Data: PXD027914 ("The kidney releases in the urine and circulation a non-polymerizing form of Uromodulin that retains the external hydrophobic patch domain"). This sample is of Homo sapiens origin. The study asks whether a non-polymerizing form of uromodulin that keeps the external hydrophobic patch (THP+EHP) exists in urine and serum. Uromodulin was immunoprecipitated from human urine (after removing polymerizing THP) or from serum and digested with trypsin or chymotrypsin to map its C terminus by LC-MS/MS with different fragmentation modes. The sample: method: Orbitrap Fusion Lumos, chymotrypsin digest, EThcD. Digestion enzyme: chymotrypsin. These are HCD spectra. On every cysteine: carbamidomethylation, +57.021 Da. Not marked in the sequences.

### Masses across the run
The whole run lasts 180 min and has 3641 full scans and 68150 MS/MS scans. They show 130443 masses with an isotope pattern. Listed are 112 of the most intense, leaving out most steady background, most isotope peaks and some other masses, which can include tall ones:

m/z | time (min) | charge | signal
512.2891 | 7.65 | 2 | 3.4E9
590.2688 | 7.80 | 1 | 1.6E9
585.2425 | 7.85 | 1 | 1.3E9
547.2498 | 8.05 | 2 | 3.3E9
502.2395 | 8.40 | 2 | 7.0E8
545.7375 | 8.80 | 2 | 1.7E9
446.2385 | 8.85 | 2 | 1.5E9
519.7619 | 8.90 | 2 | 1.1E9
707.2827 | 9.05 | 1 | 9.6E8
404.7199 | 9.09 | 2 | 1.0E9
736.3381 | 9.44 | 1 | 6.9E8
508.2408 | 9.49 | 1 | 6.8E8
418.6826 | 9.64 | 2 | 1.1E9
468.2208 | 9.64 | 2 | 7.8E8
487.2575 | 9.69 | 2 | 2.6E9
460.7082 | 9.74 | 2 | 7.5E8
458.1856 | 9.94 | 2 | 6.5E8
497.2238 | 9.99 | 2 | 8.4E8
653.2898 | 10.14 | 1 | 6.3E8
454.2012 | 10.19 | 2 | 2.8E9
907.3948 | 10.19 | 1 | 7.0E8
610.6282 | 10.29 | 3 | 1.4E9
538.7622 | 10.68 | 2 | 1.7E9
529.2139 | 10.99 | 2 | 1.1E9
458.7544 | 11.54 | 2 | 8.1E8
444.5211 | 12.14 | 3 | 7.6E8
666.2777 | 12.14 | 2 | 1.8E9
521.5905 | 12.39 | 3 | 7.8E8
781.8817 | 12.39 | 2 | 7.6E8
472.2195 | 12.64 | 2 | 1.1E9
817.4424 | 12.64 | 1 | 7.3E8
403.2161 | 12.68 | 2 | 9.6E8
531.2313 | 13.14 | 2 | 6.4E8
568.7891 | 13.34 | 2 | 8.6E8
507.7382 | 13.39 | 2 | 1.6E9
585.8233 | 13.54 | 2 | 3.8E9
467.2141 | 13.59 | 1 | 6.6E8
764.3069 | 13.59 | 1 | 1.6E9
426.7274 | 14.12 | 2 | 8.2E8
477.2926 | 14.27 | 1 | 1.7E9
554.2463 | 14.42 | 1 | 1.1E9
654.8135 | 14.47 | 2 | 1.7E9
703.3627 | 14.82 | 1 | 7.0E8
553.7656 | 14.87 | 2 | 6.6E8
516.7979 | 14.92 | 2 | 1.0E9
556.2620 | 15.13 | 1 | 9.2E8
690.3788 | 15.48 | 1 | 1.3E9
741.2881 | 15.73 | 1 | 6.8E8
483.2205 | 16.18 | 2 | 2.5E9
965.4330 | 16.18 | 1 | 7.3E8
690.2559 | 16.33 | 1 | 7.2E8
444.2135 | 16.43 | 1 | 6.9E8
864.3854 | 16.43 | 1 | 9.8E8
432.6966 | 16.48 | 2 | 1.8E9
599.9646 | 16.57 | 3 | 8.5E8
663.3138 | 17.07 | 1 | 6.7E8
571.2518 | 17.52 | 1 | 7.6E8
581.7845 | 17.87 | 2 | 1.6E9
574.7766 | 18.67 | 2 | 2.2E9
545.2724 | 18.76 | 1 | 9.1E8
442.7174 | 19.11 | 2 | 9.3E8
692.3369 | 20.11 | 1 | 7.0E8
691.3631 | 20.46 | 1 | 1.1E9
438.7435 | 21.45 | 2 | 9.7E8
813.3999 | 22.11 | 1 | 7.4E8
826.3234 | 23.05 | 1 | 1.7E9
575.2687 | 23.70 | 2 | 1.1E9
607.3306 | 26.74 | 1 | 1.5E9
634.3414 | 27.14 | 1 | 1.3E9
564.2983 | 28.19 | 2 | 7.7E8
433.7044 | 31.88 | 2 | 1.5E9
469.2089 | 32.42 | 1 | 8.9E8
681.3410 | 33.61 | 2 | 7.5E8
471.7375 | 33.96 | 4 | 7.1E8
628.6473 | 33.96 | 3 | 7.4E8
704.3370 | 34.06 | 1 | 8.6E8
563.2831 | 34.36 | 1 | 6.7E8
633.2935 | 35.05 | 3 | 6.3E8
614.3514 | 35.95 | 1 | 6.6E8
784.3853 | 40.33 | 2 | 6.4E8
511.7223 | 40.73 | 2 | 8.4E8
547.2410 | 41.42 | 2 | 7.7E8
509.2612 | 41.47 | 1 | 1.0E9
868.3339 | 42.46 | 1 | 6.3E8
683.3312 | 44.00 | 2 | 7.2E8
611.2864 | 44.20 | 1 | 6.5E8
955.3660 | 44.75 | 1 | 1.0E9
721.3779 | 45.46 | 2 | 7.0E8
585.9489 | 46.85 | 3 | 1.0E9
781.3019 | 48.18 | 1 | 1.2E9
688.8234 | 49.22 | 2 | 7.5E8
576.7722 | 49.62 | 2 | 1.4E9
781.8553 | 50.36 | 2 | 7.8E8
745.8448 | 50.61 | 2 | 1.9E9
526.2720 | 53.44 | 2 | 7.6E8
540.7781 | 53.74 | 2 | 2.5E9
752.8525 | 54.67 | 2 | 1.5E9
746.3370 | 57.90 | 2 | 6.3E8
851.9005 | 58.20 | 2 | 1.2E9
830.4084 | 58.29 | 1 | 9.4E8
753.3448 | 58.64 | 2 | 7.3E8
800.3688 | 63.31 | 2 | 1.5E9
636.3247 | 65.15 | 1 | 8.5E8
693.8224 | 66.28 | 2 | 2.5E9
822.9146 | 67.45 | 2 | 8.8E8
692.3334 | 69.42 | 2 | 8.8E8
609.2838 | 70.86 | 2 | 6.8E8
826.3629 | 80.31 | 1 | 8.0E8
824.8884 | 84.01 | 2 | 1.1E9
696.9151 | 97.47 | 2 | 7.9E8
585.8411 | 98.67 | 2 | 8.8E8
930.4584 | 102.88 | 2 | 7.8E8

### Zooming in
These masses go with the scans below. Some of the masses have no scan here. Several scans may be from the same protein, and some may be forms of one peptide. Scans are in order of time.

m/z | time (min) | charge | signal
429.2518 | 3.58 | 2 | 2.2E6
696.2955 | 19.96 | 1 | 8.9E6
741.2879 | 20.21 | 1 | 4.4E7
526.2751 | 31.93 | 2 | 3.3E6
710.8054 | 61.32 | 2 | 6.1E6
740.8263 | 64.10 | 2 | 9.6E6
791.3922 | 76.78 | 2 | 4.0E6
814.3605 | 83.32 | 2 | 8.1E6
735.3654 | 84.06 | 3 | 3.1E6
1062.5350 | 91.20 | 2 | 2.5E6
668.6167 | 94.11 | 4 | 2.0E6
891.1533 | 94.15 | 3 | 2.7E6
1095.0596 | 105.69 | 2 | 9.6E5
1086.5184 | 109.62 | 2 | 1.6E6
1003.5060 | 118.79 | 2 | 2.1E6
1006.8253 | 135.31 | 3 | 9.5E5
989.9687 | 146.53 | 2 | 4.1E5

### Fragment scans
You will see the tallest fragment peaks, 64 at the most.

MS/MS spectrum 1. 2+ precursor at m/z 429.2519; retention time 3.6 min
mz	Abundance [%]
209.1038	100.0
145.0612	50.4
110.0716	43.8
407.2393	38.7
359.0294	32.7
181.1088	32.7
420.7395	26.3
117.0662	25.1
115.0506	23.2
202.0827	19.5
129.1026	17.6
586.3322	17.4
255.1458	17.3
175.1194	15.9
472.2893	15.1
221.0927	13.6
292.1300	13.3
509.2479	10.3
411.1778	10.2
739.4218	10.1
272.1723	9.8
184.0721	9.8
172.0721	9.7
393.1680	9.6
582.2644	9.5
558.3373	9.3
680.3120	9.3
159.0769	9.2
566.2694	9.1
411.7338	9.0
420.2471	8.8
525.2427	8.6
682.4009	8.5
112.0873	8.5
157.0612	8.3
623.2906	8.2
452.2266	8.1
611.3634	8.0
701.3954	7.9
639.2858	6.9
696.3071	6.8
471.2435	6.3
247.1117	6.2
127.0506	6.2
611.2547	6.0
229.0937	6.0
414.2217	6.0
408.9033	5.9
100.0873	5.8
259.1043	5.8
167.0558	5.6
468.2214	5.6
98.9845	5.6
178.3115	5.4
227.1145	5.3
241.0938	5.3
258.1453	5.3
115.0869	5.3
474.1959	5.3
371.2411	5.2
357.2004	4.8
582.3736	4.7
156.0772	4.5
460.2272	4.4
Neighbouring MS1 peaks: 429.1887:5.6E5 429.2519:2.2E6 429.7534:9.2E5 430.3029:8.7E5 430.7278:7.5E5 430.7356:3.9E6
Candidates: {"TGARTVPR": "99%"}
Source protein: Glutaredoxin-1 (GLRX, P35754)
Fragment matches: 420.7395 p-NH3²⁺, 586.3322 b6, 255.1458 y2-NH3, 175.1194 y1, 472.2893 y4, 739.4218 y7-NH3, 272.1723 y2, 558.3373 a6, 159.0769 b2, 420.2471 p-H2O²⁺, 682.4009 y6-NH3, 112.0873 R-NH3 immonium, 611.3634 y5-NH3, 371.2411 y3

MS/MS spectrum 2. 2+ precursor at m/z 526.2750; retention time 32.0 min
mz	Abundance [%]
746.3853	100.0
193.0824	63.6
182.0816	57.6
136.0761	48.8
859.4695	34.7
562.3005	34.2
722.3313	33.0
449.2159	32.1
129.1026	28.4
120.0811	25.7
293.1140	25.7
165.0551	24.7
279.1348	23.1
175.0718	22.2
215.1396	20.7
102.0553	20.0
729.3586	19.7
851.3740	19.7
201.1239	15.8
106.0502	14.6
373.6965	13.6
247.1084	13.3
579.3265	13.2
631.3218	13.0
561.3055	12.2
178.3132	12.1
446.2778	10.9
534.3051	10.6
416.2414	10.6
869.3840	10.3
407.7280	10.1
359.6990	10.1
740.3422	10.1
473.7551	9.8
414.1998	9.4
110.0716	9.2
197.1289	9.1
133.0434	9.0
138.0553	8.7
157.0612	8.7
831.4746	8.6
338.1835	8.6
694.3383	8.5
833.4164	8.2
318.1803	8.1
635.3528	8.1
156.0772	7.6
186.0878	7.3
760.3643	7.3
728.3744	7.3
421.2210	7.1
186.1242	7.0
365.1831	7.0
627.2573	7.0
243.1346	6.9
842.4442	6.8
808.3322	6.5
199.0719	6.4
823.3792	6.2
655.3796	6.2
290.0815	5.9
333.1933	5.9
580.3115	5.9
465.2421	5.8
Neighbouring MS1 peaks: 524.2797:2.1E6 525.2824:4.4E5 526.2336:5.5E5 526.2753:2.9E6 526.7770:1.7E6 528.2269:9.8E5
Candidates: {"FGKLDGQISS": "99%"}
Source protein: Pancreatic adenocarcinoma up-regulated factor (ZG16B, Q96DA0)
Fragment matches: 746.3853 b7, 193.0824 y2, 859.4695 b8, 120.0811 F immonium, 175.0718 y2-H2O, 729.3586 b7-NH3, 106.0502 y1, 373.6965 b7²⁺, 561.3055 b5, 446.2778 b4, 473.7551 b9²⁺, 414.1998 int. LDGQ, 831.4746 a8, 728.3744 b7-H2O, 365.1831 b7-NH3²⁺, 842.4442 b8-NH3, 333.1933 b3, 465.2421 b9-NH3²⁺

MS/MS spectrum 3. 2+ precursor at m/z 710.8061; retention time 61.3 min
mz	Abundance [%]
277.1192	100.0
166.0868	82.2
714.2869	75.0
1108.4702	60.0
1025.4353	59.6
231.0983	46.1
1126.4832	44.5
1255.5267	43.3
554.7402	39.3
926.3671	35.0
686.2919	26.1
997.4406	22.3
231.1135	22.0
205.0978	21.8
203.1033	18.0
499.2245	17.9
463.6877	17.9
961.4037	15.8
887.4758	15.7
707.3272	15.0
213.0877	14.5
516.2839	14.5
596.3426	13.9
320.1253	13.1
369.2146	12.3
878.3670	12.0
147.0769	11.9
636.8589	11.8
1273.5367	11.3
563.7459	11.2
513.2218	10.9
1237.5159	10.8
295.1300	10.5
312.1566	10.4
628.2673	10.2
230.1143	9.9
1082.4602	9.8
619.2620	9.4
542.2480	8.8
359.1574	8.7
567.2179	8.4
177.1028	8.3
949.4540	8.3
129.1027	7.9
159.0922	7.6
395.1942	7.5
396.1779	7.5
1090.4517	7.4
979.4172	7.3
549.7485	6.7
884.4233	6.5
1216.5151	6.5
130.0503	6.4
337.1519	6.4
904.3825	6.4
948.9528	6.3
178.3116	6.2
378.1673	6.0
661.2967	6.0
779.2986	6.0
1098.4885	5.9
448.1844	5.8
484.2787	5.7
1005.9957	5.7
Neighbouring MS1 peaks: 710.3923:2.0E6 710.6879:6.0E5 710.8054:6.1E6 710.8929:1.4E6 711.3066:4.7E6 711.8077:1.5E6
Candidates: {"FGDQEHPN[+0.9840]VTEF": "95%"}
Source protein: Diamine oxidase [copper-containing] (AOC1, P19801)
Fragment matches: 277.1192 y2-H2O, 166.0868 y1, 714.2869 b6, 1108.4702 b10-H2O, 1025.4353 b9, 231.0983 int. TE, 1126.4832 b10, 1255.5267 b11, 554.7402 b10-H2O²⁺, 926.3671 b8, 686.2919 a6, 997.4406 a9, 205.0978 b2, 203.1033 int. TE-CO, 463.6877 b8²⁺, 707.3272 y6, 213.0877 int. PN[+0.9840], 320.1253 b3, 1273.5367 y11, 563.7459 b10²⁺, 513.2218 b9²⁺, 1237.5159 b11-H2O, 295.1300 y2, 312.1566 int. PN[+0.9840]V, 628.2673 b11²⁺, 619.2620 b11-H2O²⁺, 542.2480 y9-H2O²⁺, 177.1028 a2, 396.1779 y3, 1216.5151 y10, 378.1673 y3-H2O, 1098.4885 a10, 448.1844 b4

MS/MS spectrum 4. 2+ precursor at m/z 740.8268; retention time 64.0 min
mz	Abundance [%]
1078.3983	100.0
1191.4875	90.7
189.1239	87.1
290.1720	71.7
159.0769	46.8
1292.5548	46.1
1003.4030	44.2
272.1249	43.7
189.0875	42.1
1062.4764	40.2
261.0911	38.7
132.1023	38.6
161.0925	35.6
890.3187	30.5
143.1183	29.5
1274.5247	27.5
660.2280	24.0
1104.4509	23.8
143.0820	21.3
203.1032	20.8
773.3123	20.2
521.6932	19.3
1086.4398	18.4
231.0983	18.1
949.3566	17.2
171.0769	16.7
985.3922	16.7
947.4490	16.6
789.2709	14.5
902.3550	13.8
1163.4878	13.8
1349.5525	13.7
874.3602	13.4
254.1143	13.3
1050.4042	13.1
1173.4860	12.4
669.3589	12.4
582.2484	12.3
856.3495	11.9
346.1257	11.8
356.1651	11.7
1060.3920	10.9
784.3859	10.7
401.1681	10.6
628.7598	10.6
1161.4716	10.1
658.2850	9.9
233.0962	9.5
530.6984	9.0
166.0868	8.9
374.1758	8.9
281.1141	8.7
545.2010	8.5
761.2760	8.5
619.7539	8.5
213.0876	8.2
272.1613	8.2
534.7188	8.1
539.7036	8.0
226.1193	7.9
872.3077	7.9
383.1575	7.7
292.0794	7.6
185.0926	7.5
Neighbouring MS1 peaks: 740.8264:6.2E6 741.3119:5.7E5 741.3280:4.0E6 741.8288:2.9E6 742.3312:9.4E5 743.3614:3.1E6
Candidates: {"STTEDYDHEITGL": "99%"}
Source protein: Pancreatic adenocarcinoma up-regulated factor (ZG16B, Q96DA0)
Fragment matches: 1078.3983 b9, 1191.4875 b10, 189.1239 y2, 290.1720 y3, 159.0769 int. TG, 272.1249 b3-H2O, 189.0875 b2, 1062.4764 y9, 132.1023 y1, 161.0925 a2, 1274.5247 b11-H2O, 203.1032 int. TT, 231.0983 int. TE, 949.3566 b8, 171.0769 b2-H2O, 947.4490 y8, 1163.4878 a10, 1349.5525 b12, 1050.4042 a9, 669.3589 y6, 346.1257 int. TED, 1060.3920 b9-H2O, 784.3859 y7, 401.1681 b4-H2O, 530.6984 b9-H2O²⁺, 545.2010 int. YDHE, 213.0876 int. TE-H2O, 272.1613 y3-H2O, 539.7036 b9²⁺, 185.0926 int. TT-H2O

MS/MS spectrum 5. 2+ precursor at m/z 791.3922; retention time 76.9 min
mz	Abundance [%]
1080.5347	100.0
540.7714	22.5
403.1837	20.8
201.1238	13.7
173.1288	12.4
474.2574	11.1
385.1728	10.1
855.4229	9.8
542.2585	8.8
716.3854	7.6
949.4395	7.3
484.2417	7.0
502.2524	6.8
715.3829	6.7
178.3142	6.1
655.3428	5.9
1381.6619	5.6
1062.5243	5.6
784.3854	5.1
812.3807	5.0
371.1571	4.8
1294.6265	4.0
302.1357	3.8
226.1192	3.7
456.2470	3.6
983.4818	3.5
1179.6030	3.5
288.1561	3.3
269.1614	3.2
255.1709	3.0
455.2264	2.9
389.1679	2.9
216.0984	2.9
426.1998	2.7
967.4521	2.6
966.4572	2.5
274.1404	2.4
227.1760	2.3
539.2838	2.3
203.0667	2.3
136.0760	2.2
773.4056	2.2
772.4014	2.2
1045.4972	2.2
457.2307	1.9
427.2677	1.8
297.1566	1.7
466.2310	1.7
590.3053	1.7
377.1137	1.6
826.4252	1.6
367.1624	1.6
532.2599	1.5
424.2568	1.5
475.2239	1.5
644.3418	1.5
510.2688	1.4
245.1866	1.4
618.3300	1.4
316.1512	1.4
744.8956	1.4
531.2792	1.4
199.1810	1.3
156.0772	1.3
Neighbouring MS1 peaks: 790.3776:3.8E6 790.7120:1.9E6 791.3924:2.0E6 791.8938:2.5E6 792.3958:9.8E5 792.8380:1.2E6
Candidates: {"SLSDVPQAEISGEHL": "99%"}
Source protein: Glypican-1 (GPC1, P35052)
Fragment matches: 1080.5347 y10, 540.7714 y10²⁺, 403.1837 b4, 201.1238 b2, 173.1288 a2, 474.2574 a5, 385.1728 b4-H2O, 855.4229 y8, 542.2585 y5, 484.2417 b5-H2O, 502.2524 b5, 655.3428 y6, 1381.6619 y13, 1062.5243 y10-H2O, 784.3854 y7, 1294.6265 y12, 302.1357 int. SDV, 226.1192 int. PQ, 983.4818 y9, 1179.6030 y11, 288.1561 b3, 269.1614 y2, 455.2264 y4, 426.1998 int. PQAE, 967.4521 y9-NH3 13C, 966.4572 y9-NH3, 539.2838 int. PQAEI, 203.0667 int. SD, 297.1566 int. PQA, 590.3053 y11²⁺, 532.2599 y10-NH3²⁺, 316.1512 int. LSD

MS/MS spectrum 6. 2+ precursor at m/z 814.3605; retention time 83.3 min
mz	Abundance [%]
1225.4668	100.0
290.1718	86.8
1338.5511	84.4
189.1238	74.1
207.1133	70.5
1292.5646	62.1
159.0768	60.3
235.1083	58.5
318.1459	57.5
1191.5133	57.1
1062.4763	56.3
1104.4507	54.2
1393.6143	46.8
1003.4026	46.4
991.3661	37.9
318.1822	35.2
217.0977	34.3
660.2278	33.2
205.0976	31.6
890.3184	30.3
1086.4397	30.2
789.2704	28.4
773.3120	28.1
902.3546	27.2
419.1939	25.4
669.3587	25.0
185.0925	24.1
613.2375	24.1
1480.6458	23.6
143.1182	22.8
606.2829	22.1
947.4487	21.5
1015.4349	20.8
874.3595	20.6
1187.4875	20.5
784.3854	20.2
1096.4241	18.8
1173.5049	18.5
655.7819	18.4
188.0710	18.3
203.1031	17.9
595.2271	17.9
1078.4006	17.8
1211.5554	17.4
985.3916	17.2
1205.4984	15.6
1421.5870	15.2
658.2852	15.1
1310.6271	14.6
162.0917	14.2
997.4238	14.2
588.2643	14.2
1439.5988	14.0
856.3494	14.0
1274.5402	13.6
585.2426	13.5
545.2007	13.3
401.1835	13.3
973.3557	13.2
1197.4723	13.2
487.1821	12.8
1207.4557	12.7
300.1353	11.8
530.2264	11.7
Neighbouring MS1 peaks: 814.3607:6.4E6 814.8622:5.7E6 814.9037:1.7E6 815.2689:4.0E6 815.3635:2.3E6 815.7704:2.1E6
Relative to scan 4, this peptide measures about 147.07 Da heavier. Shared peaks include that scan's y2, y3, y6, y7, y8 and y9. Moved by the same mass, divided by the ion's charge: scan 4's b8 to 1096.4241 (b9 here), b9 to 1225.4668 (b10 here), b9²⁺ to 613.2375 (b10²⁺ here), b10 to 1338.5511 (b11 here).
Candidates: {"FSTTEDYDHEITGL": "99%"}
Source protein: Pancreatic adenocarcinoma up-regulated factor (ZG16B, Q96DA0)
Fragment matches: 1225.4668 b10, 290.1718 y3, 1338.5511 b11, 189.1238 y2, 207.1133 a2, 1292.5646 y11, 159.0768 int. TG, 235.1083 b2, 318.1459 b3-H2O, 1191.5133 y10, 1062.4763 y9, 1393.6143 y12, 217.0977 b2-H2O, 419.1939 b4-H2O, 669.3587 y6, 185.0925 int. TT-H2O, 613.2375 b10²⁺, 1480.6458 y13, 947.4487 y8, 784.3854 y7, 1096.4241 b9, 1173.5049 y10-H2O, 203.1031 int. TT, 1421.5870 b12-H2O, 1439.5988 b12, 545.2007 int. YDHE, 1197.4723 a10, 1207.4557 b10-H2O

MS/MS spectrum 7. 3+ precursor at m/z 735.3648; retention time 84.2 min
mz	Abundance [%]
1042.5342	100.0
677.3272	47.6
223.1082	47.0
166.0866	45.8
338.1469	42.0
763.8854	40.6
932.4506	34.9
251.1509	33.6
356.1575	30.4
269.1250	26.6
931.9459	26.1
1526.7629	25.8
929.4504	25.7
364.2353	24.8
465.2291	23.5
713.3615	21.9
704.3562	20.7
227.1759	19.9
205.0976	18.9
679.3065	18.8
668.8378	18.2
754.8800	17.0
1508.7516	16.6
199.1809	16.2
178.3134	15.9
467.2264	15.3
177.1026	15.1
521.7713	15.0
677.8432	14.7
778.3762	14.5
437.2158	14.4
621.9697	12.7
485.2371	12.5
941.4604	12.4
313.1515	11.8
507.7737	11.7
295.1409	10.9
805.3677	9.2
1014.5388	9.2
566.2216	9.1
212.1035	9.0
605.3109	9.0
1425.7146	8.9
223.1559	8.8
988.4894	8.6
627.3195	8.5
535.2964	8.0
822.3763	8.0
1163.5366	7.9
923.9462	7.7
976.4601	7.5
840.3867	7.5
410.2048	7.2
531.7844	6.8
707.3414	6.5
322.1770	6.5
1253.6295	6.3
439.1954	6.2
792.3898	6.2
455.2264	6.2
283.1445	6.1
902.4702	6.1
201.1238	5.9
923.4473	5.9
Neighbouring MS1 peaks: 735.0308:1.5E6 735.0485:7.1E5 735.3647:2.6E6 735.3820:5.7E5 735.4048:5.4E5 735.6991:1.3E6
Candidates: {"LHIPHSEDIPNTATPGNSVGF as its M+1 isotope": "99%"}
Source protein: Diamine oxidase [copper-containing] (AOC1, P19801)
Fragment matches: 1042.5342 b9, 677.3272 y7, 223.1082 y2, 166.0866 y1, 763.8854 b14²⁺, 932.4506 y10-H2O, 251.1509 b2, 356.1575 int. PGNS, 269.1250 int. PGN, 1526.7629 b14, 929.4504 b8, 364.2353 b3, 465.2291 b8²⁺, 713.3615 b13²⁺, 704.3562 b13-H2O²⁺, 205.0976 y2-H2O, 679.3065 int. PHSEDI, 668.8378 b12-H2O²⁺, 754.8800 b14-H2O²⁺, 1508.7516 b14-H2O, 521.7713 b9²⁺, 677.8432 b12²⁺, 778.3762 y8, 485.2371 int. PNTAT, 941.4604 b18²⁺, 313.1515 int. PNT, 295.1409 int. PNT-H2O, 1014.5388 a9, 566.2216 int. PHSED, 212.1035 int. PN, 1425.7146 b13, 223.1559 a2, 627.3195 b11²⁺, 322.1770 y3, 1253.6295 b11, 455.2264 int. PGNSV

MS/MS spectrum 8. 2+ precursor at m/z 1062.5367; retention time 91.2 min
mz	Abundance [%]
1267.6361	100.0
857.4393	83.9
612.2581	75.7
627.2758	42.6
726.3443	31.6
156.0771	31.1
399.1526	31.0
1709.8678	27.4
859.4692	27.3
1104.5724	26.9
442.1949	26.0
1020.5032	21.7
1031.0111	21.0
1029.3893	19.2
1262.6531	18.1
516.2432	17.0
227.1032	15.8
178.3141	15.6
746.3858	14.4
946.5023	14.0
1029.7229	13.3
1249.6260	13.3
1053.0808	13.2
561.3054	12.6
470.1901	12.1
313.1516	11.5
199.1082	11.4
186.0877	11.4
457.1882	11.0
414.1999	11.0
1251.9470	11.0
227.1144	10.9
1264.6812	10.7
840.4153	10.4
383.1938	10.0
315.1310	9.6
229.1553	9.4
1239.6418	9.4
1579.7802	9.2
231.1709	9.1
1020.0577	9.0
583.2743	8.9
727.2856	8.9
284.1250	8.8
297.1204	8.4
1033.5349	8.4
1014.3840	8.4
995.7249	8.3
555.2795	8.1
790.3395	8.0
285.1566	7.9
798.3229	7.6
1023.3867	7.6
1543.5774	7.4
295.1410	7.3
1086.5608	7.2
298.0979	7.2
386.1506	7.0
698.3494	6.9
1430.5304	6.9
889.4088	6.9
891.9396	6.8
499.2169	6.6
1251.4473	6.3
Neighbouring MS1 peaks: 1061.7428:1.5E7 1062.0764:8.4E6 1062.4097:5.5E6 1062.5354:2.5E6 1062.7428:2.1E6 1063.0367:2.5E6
Relative to scan 2, the neutral mass is about 1072.52 Da heavier. Shared peaks include scan 2's b5, b7 and b8.
Candidates: {"FGKLDGQISSAYPSQEGQVL": "90%"}
Source protein: Pancreatic adenocarcinoma up-regulated factor (ZG16B, Q96DA0)
Fragment matches: 1267.6361 b12, 857.4393 y8, 627.2758 int. PSQEGQ, 859.4692 b8, 1104.5724 b11, 442.1949 int. PSQE, 1020.5032 y9, 746.3858 b7, 946.5023 b9, 1249.6260 b12-H2O, 561.3054 b5, 313.1516 int. PSQ, 414.1999 int. LDGQ, 840.4153 y8-NH3, 315.1310 int. QEG, 1239.6418 a12, 1579.7802 b15, 231.1709 y2, 297.1204 int. QEG-H2O, 1033.5349 b10, 285.1566 int. GQV, 295.1410 int. PSQ-H2O, 1086.5608 b11-H2O, 499.2169 int. PSQEG

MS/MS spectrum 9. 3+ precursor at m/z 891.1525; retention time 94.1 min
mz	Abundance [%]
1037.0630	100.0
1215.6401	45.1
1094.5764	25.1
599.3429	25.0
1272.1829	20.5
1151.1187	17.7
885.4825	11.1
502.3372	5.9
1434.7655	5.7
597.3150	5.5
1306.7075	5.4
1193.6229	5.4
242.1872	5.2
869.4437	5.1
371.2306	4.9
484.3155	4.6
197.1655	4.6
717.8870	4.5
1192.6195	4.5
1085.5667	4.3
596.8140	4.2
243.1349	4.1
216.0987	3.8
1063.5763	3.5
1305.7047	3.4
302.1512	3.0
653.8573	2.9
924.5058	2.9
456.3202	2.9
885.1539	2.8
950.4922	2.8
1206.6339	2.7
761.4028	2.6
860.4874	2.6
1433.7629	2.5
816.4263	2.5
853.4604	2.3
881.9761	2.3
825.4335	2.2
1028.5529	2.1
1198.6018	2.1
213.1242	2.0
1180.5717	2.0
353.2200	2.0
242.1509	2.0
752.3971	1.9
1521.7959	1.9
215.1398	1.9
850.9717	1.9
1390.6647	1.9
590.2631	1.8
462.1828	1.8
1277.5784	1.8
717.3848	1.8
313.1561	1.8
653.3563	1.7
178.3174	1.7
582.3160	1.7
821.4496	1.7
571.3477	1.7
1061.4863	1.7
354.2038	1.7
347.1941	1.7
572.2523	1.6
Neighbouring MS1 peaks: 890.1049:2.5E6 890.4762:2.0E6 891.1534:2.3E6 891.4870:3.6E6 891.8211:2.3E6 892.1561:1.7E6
Candidates: {"KIEIDPQFQVVRTQETQEIRTL": "90%"}
Source protein: Keratin, type II cytoskeletal 78 (KRT78, Q8N1N4) (or a close relative), a common contaminant
Fragment matches: 1037.0630 y17²⁺, 1215.6401 y20²⁺, 1094.5764 y18²⁺, 599.3429 b5, 1272.1829 y21²⁺, 1151.1187 y19²⁺, 885.4825 p-NH3³⁺, 502.3372 y4, 242.1872 b2, 371.2306 b3, 484.3155 b4, 1085.5667 b18²⁺, 243.1349 int. IE, 924.5058 y15²⁺, 456.3202 a4, 885.1539 p-H2O³⁺, 1206.6339 y20-H2O²⁺, 860.4874 y7, 1028.5529 y17-NH3²⁺, 353.2200 b3-H2O, 215.1398 y2-H2O, 850.9717 y14²⁺, 582.3160 b5-NH3, 571.3477 a5, 354.2038 b3-NH3

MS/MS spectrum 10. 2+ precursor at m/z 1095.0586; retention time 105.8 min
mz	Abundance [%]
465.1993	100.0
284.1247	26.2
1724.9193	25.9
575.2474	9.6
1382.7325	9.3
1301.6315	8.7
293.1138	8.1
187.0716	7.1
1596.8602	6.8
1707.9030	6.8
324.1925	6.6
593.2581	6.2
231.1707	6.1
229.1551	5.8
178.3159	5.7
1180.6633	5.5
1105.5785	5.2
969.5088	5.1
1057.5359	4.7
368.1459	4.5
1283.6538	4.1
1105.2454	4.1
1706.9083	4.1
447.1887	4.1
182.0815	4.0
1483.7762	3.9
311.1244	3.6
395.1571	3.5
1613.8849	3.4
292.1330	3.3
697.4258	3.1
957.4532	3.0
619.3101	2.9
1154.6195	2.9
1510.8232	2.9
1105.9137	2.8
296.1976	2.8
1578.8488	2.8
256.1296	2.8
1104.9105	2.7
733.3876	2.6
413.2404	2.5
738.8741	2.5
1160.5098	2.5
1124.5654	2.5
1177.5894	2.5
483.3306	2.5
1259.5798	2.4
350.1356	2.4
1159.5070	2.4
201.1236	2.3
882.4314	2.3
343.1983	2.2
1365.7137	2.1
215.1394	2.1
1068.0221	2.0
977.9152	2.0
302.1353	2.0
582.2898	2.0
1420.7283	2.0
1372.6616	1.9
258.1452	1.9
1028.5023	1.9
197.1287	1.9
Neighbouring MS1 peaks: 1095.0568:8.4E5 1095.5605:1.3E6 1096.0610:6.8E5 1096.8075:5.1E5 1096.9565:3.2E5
Candidates: {"DVKLGALGGNTQEVTLQPGEY": "99%"}
Source protein: Pancreatic adenocarcinoma up-regulated factor (ZG16B, Q96DA0)
Fragment matches: 465.1993 y4, 284.1247 int. PGE, 1724.9193 b17, 575.2474 y5-H2O, 1382.7325 b14, 293.1138 y2-H2O, 187.0716 int. GE, 1596.8602 b16, 1707.9030 b17-NH3, 593.2581 y5, 368.1459 y3, 1283.6538 b13, 1706.9083 b17-H2O, 447.1887 y4-H2O, 182.0815 y1, 1483.7762 b15, 311.1244 y2, 697.4258 b7, 1154.6195 b12, 1578.8488 b16-H2O, 733.3876 b15-H2O²⁺, 350.1356 y3-H2O, 201.1236 int. VT, 343.1983 b3, 1365.7137 b14-NH3, 215.1394 int. TL, 197.1287 int. TL-H2O

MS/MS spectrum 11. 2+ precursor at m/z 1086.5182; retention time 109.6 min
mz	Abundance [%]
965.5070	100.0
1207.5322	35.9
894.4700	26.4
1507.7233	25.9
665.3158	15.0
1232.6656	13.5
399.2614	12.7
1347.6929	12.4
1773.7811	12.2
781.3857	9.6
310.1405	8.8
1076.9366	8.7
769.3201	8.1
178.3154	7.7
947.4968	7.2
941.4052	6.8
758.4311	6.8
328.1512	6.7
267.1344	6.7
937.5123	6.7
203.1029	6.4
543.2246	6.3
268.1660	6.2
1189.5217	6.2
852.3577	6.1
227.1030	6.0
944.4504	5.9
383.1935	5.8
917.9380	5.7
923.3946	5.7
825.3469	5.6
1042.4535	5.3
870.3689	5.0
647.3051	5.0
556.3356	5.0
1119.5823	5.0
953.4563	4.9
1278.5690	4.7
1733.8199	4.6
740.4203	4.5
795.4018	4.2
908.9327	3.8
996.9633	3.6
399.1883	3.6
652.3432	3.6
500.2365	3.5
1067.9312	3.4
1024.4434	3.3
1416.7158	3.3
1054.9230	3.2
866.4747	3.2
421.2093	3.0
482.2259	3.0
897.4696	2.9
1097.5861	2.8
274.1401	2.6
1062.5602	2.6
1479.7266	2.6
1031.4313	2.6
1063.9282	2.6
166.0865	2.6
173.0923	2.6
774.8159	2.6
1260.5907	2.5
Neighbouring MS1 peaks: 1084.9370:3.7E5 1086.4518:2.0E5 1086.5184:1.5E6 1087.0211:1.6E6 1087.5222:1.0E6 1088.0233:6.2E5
Candidates: {"GLGSVTHELAPGIDCPETATF": "99%"}
Source protein: Diamine oxidase [copper-containing] (AOC1, P19801)
Fragment matches: 965.5070 b10, 1207.5322 y11, 894.4700 b9, 1507.7233 b15, 665.3158 y6, 1232.6656 b13, 1347.6929 b14, 781.3857 b8, 310.1405 int. PET-H2O, 947.4968 b10-H2O, 328.1512 int. PET, 267.1344 y2, 937.5123 a10, 543.2246 int. PGIDC, 268.1660 int. PGI, 1189.5217 y11-H2O, 227.1030 int. PE, 944.4504 b19-H2O²⁺, 383.1935 int. PGID, 917.9380 b18²⁺, 825.3469 y7, 647.3051 y6-H2O, 1119.5823 b12, 953.4563 b19²⁺, 1278.5690 y12, 1733.8199 b17, 908.9327 b18-H2O²⁺, 399.1883 int. PETA, 652.3432 b7, 500.2365 int. PETAT, 866.4747 a9, 421.2093 y4-H2O, 274.1401 int. TAT, 1062.5602 b11, 1479.7266 a15, 166.0865 y1, 173.0923 int. TA

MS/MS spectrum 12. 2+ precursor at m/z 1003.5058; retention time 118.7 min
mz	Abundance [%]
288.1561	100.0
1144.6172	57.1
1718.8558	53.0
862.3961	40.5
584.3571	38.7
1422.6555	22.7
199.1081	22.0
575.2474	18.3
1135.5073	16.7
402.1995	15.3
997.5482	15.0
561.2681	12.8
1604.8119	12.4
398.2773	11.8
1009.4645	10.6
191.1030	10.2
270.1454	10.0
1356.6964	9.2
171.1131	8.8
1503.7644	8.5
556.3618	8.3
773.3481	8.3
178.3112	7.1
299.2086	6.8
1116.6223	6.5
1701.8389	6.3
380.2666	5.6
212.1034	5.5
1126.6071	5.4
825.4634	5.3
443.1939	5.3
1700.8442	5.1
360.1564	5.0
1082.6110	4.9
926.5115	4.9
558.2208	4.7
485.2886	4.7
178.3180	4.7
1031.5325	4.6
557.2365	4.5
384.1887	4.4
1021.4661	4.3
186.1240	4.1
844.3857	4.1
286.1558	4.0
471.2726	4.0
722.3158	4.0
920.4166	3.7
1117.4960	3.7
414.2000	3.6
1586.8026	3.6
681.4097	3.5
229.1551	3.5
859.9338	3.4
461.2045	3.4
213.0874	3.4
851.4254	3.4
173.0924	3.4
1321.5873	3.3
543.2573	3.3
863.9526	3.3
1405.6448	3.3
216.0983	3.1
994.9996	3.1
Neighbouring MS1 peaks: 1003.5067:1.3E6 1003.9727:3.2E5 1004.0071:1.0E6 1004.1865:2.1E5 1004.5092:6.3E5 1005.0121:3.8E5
Candidates: none found

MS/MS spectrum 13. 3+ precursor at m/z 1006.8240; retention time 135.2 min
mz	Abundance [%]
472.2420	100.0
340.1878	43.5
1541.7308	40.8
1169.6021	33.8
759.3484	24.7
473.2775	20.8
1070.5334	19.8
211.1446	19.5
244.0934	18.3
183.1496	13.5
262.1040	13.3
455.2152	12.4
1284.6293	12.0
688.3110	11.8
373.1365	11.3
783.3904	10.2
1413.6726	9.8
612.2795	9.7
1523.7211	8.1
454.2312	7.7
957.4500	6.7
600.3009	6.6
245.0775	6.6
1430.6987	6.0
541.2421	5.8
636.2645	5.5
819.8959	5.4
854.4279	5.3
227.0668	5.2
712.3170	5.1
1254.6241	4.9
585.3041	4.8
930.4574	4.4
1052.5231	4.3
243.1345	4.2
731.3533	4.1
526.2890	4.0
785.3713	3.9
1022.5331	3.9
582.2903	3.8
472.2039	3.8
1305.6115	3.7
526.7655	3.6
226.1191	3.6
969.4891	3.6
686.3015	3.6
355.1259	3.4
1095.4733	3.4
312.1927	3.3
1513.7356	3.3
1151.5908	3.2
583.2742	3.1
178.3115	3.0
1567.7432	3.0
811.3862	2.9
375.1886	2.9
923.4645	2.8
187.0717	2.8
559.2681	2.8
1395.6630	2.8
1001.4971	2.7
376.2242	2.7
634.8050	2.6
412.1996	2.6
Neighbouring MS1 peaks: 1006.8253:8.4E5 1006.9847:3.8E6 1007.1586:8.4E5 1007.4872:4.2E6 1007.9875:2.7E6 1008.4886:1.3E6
Candidates: {"ADGEVDVVVLEDPLPGGKGHDSTEEPPLF": "90%"}
Source protein: Diamine oxidase [copper-containing] (AOC1, P19801)
Fragment matches: 473.2775 y4, 244.0934 b3, 373.1365 b4, 1413.6726 y13, 785.3713 b8, 472.2039 b5, 686.3015 b7, 355.1259 b4-H2O, 1567.7432 y15, 187.0717 b2, 1395.6630 y13-H2O, 376.2242 y3

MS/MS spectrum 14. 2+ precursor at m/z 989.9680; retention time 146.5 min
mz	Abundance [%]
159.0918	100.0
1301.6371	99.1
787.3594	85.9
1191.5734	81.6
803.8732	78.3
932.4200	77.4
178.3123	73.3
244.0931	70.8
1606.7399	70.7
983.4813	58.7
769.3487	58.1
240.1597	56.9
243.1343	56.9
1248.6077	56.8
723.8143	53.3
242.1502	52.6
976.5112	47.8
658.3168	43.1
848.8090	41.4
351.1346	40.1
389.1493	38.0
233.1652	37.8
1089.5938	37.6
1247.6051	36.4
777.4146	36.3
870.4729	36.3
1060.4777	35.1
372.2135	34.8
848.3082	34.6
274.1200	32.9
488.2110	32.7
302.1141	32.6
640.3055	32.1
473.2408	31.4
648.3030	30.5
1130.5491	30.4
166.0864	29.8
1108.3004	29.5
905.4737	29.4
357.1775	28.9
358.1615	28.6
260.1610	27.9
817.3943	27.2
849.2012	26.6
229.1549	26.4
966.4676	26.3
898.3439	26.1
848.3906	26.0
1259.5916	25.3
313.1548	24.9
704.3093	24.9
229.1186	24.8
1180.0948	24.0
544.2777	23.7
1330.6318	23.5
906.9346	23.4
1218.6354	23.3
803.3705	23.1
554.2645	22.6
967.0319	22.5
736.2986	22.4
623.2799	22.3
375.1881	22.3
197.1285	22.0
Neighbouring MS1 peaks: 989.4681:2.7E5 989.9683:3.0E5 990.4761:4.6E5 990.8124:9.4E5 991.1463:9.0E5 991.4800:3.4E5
Candidates: {"SGSQQGLEPVFEACLDQL as its M+1 isotope": "99%"}
Source protein: Keratin, type II cytoskeletal 78 (KRT78, Q8N1N4) (or a close relative), a common contaminant
Fragment matches: 787.3594 b8, 1191.5734 y10, 983.4813 b10, 769.3487 b8-H2O, 243.1343 y2-NH3, 242.1502 y2-H2O, 658.3168 b7, 389.1493 int. CLD, 488.2110 b5, 640.3055 b7-H2O, 473.2408 int. EPVF, 648.3030 y5, 1130.5491 b11, 357.1775 y3-H2O, 358.1615 y3-NH3, 260.1610 y2, 848.3906 y7, 1259.5916 b12, 704.3093 int. PVFEAC, 544.2777 int. PVFEA, 1330.6318 b13, 375.1881 y3

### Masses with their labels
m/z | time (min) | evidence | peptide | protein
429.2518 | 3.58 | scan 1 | TGARTVPR | GLRX
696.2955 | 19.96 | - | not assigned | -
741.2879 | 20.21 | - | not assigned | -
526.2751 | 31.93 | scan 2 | FGKLDGQISS | ZG16B
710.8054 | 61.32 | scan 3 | FGDQEHPN[+0.9840]VTEF | AOC1
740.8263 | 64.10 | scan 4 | STTEDYDHEITGL | ZG16B
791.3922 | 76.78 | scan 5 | SLSDVPQAEISGEHL | GPC1
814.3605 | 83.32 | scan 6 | FSTTEDYDHEITGL | ZG16B
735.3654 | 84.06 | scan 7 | LHIPHSEDIPNTATPGNSVGF as its M+1 isotope | AOC1
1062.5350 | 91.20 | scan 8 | FGKLDGQISSAYPSQEGQVL | ZG16B
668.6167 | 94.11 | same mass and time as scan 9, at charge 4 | KIEIDPQFQVVRTQETQEIRTL | KRT78 (or a close relative), a contaminant
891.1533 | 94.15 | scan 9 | KIEIDPQFQVVRTQETQEIRTL | KRT78 (or a close relative), a contaminant
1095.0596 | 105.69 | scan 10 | DVKLGALGGNTQEVTLQPGEY | ZG16B
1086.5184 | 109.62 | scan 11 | GLGSVTHELAPGIDCPETATF | AOC1
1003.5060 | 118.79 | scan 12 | not assigned | -
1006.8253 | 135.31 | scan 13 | ADGEVDVVVLEDPLPGGKGHDSTEEPPLF | AOC1
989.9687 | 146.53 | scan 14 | SGSQQGLEPVFEACLDQL as its M+1 isotope | KRT78 (or a close relative), a contaminant

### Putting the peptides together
- Scans 2, 4, 6, 8 and 10: 5 peptides of Pancreatic adenocarcinoma up-regulated factor (ZG16B, Q96DA0). These scans cover residues 28-41, 62-82 and 109-128 of its 172 residues.
- Scans 3, 7, 11 and 13: 4 peptides of Diamine oxidase [copper-containing] (AOC1, P19801). These scans cover residues 103-114, 254-282, 377-397 and 674-694 of its 751 residues.
- Scans 9 and 14: 2 peptides of Keratin, type II cytoskeletal 78 (KRT78, Q8N1N4), a common contaminant. These scans cover residues 97-118 and 152-169 of its 520 residues.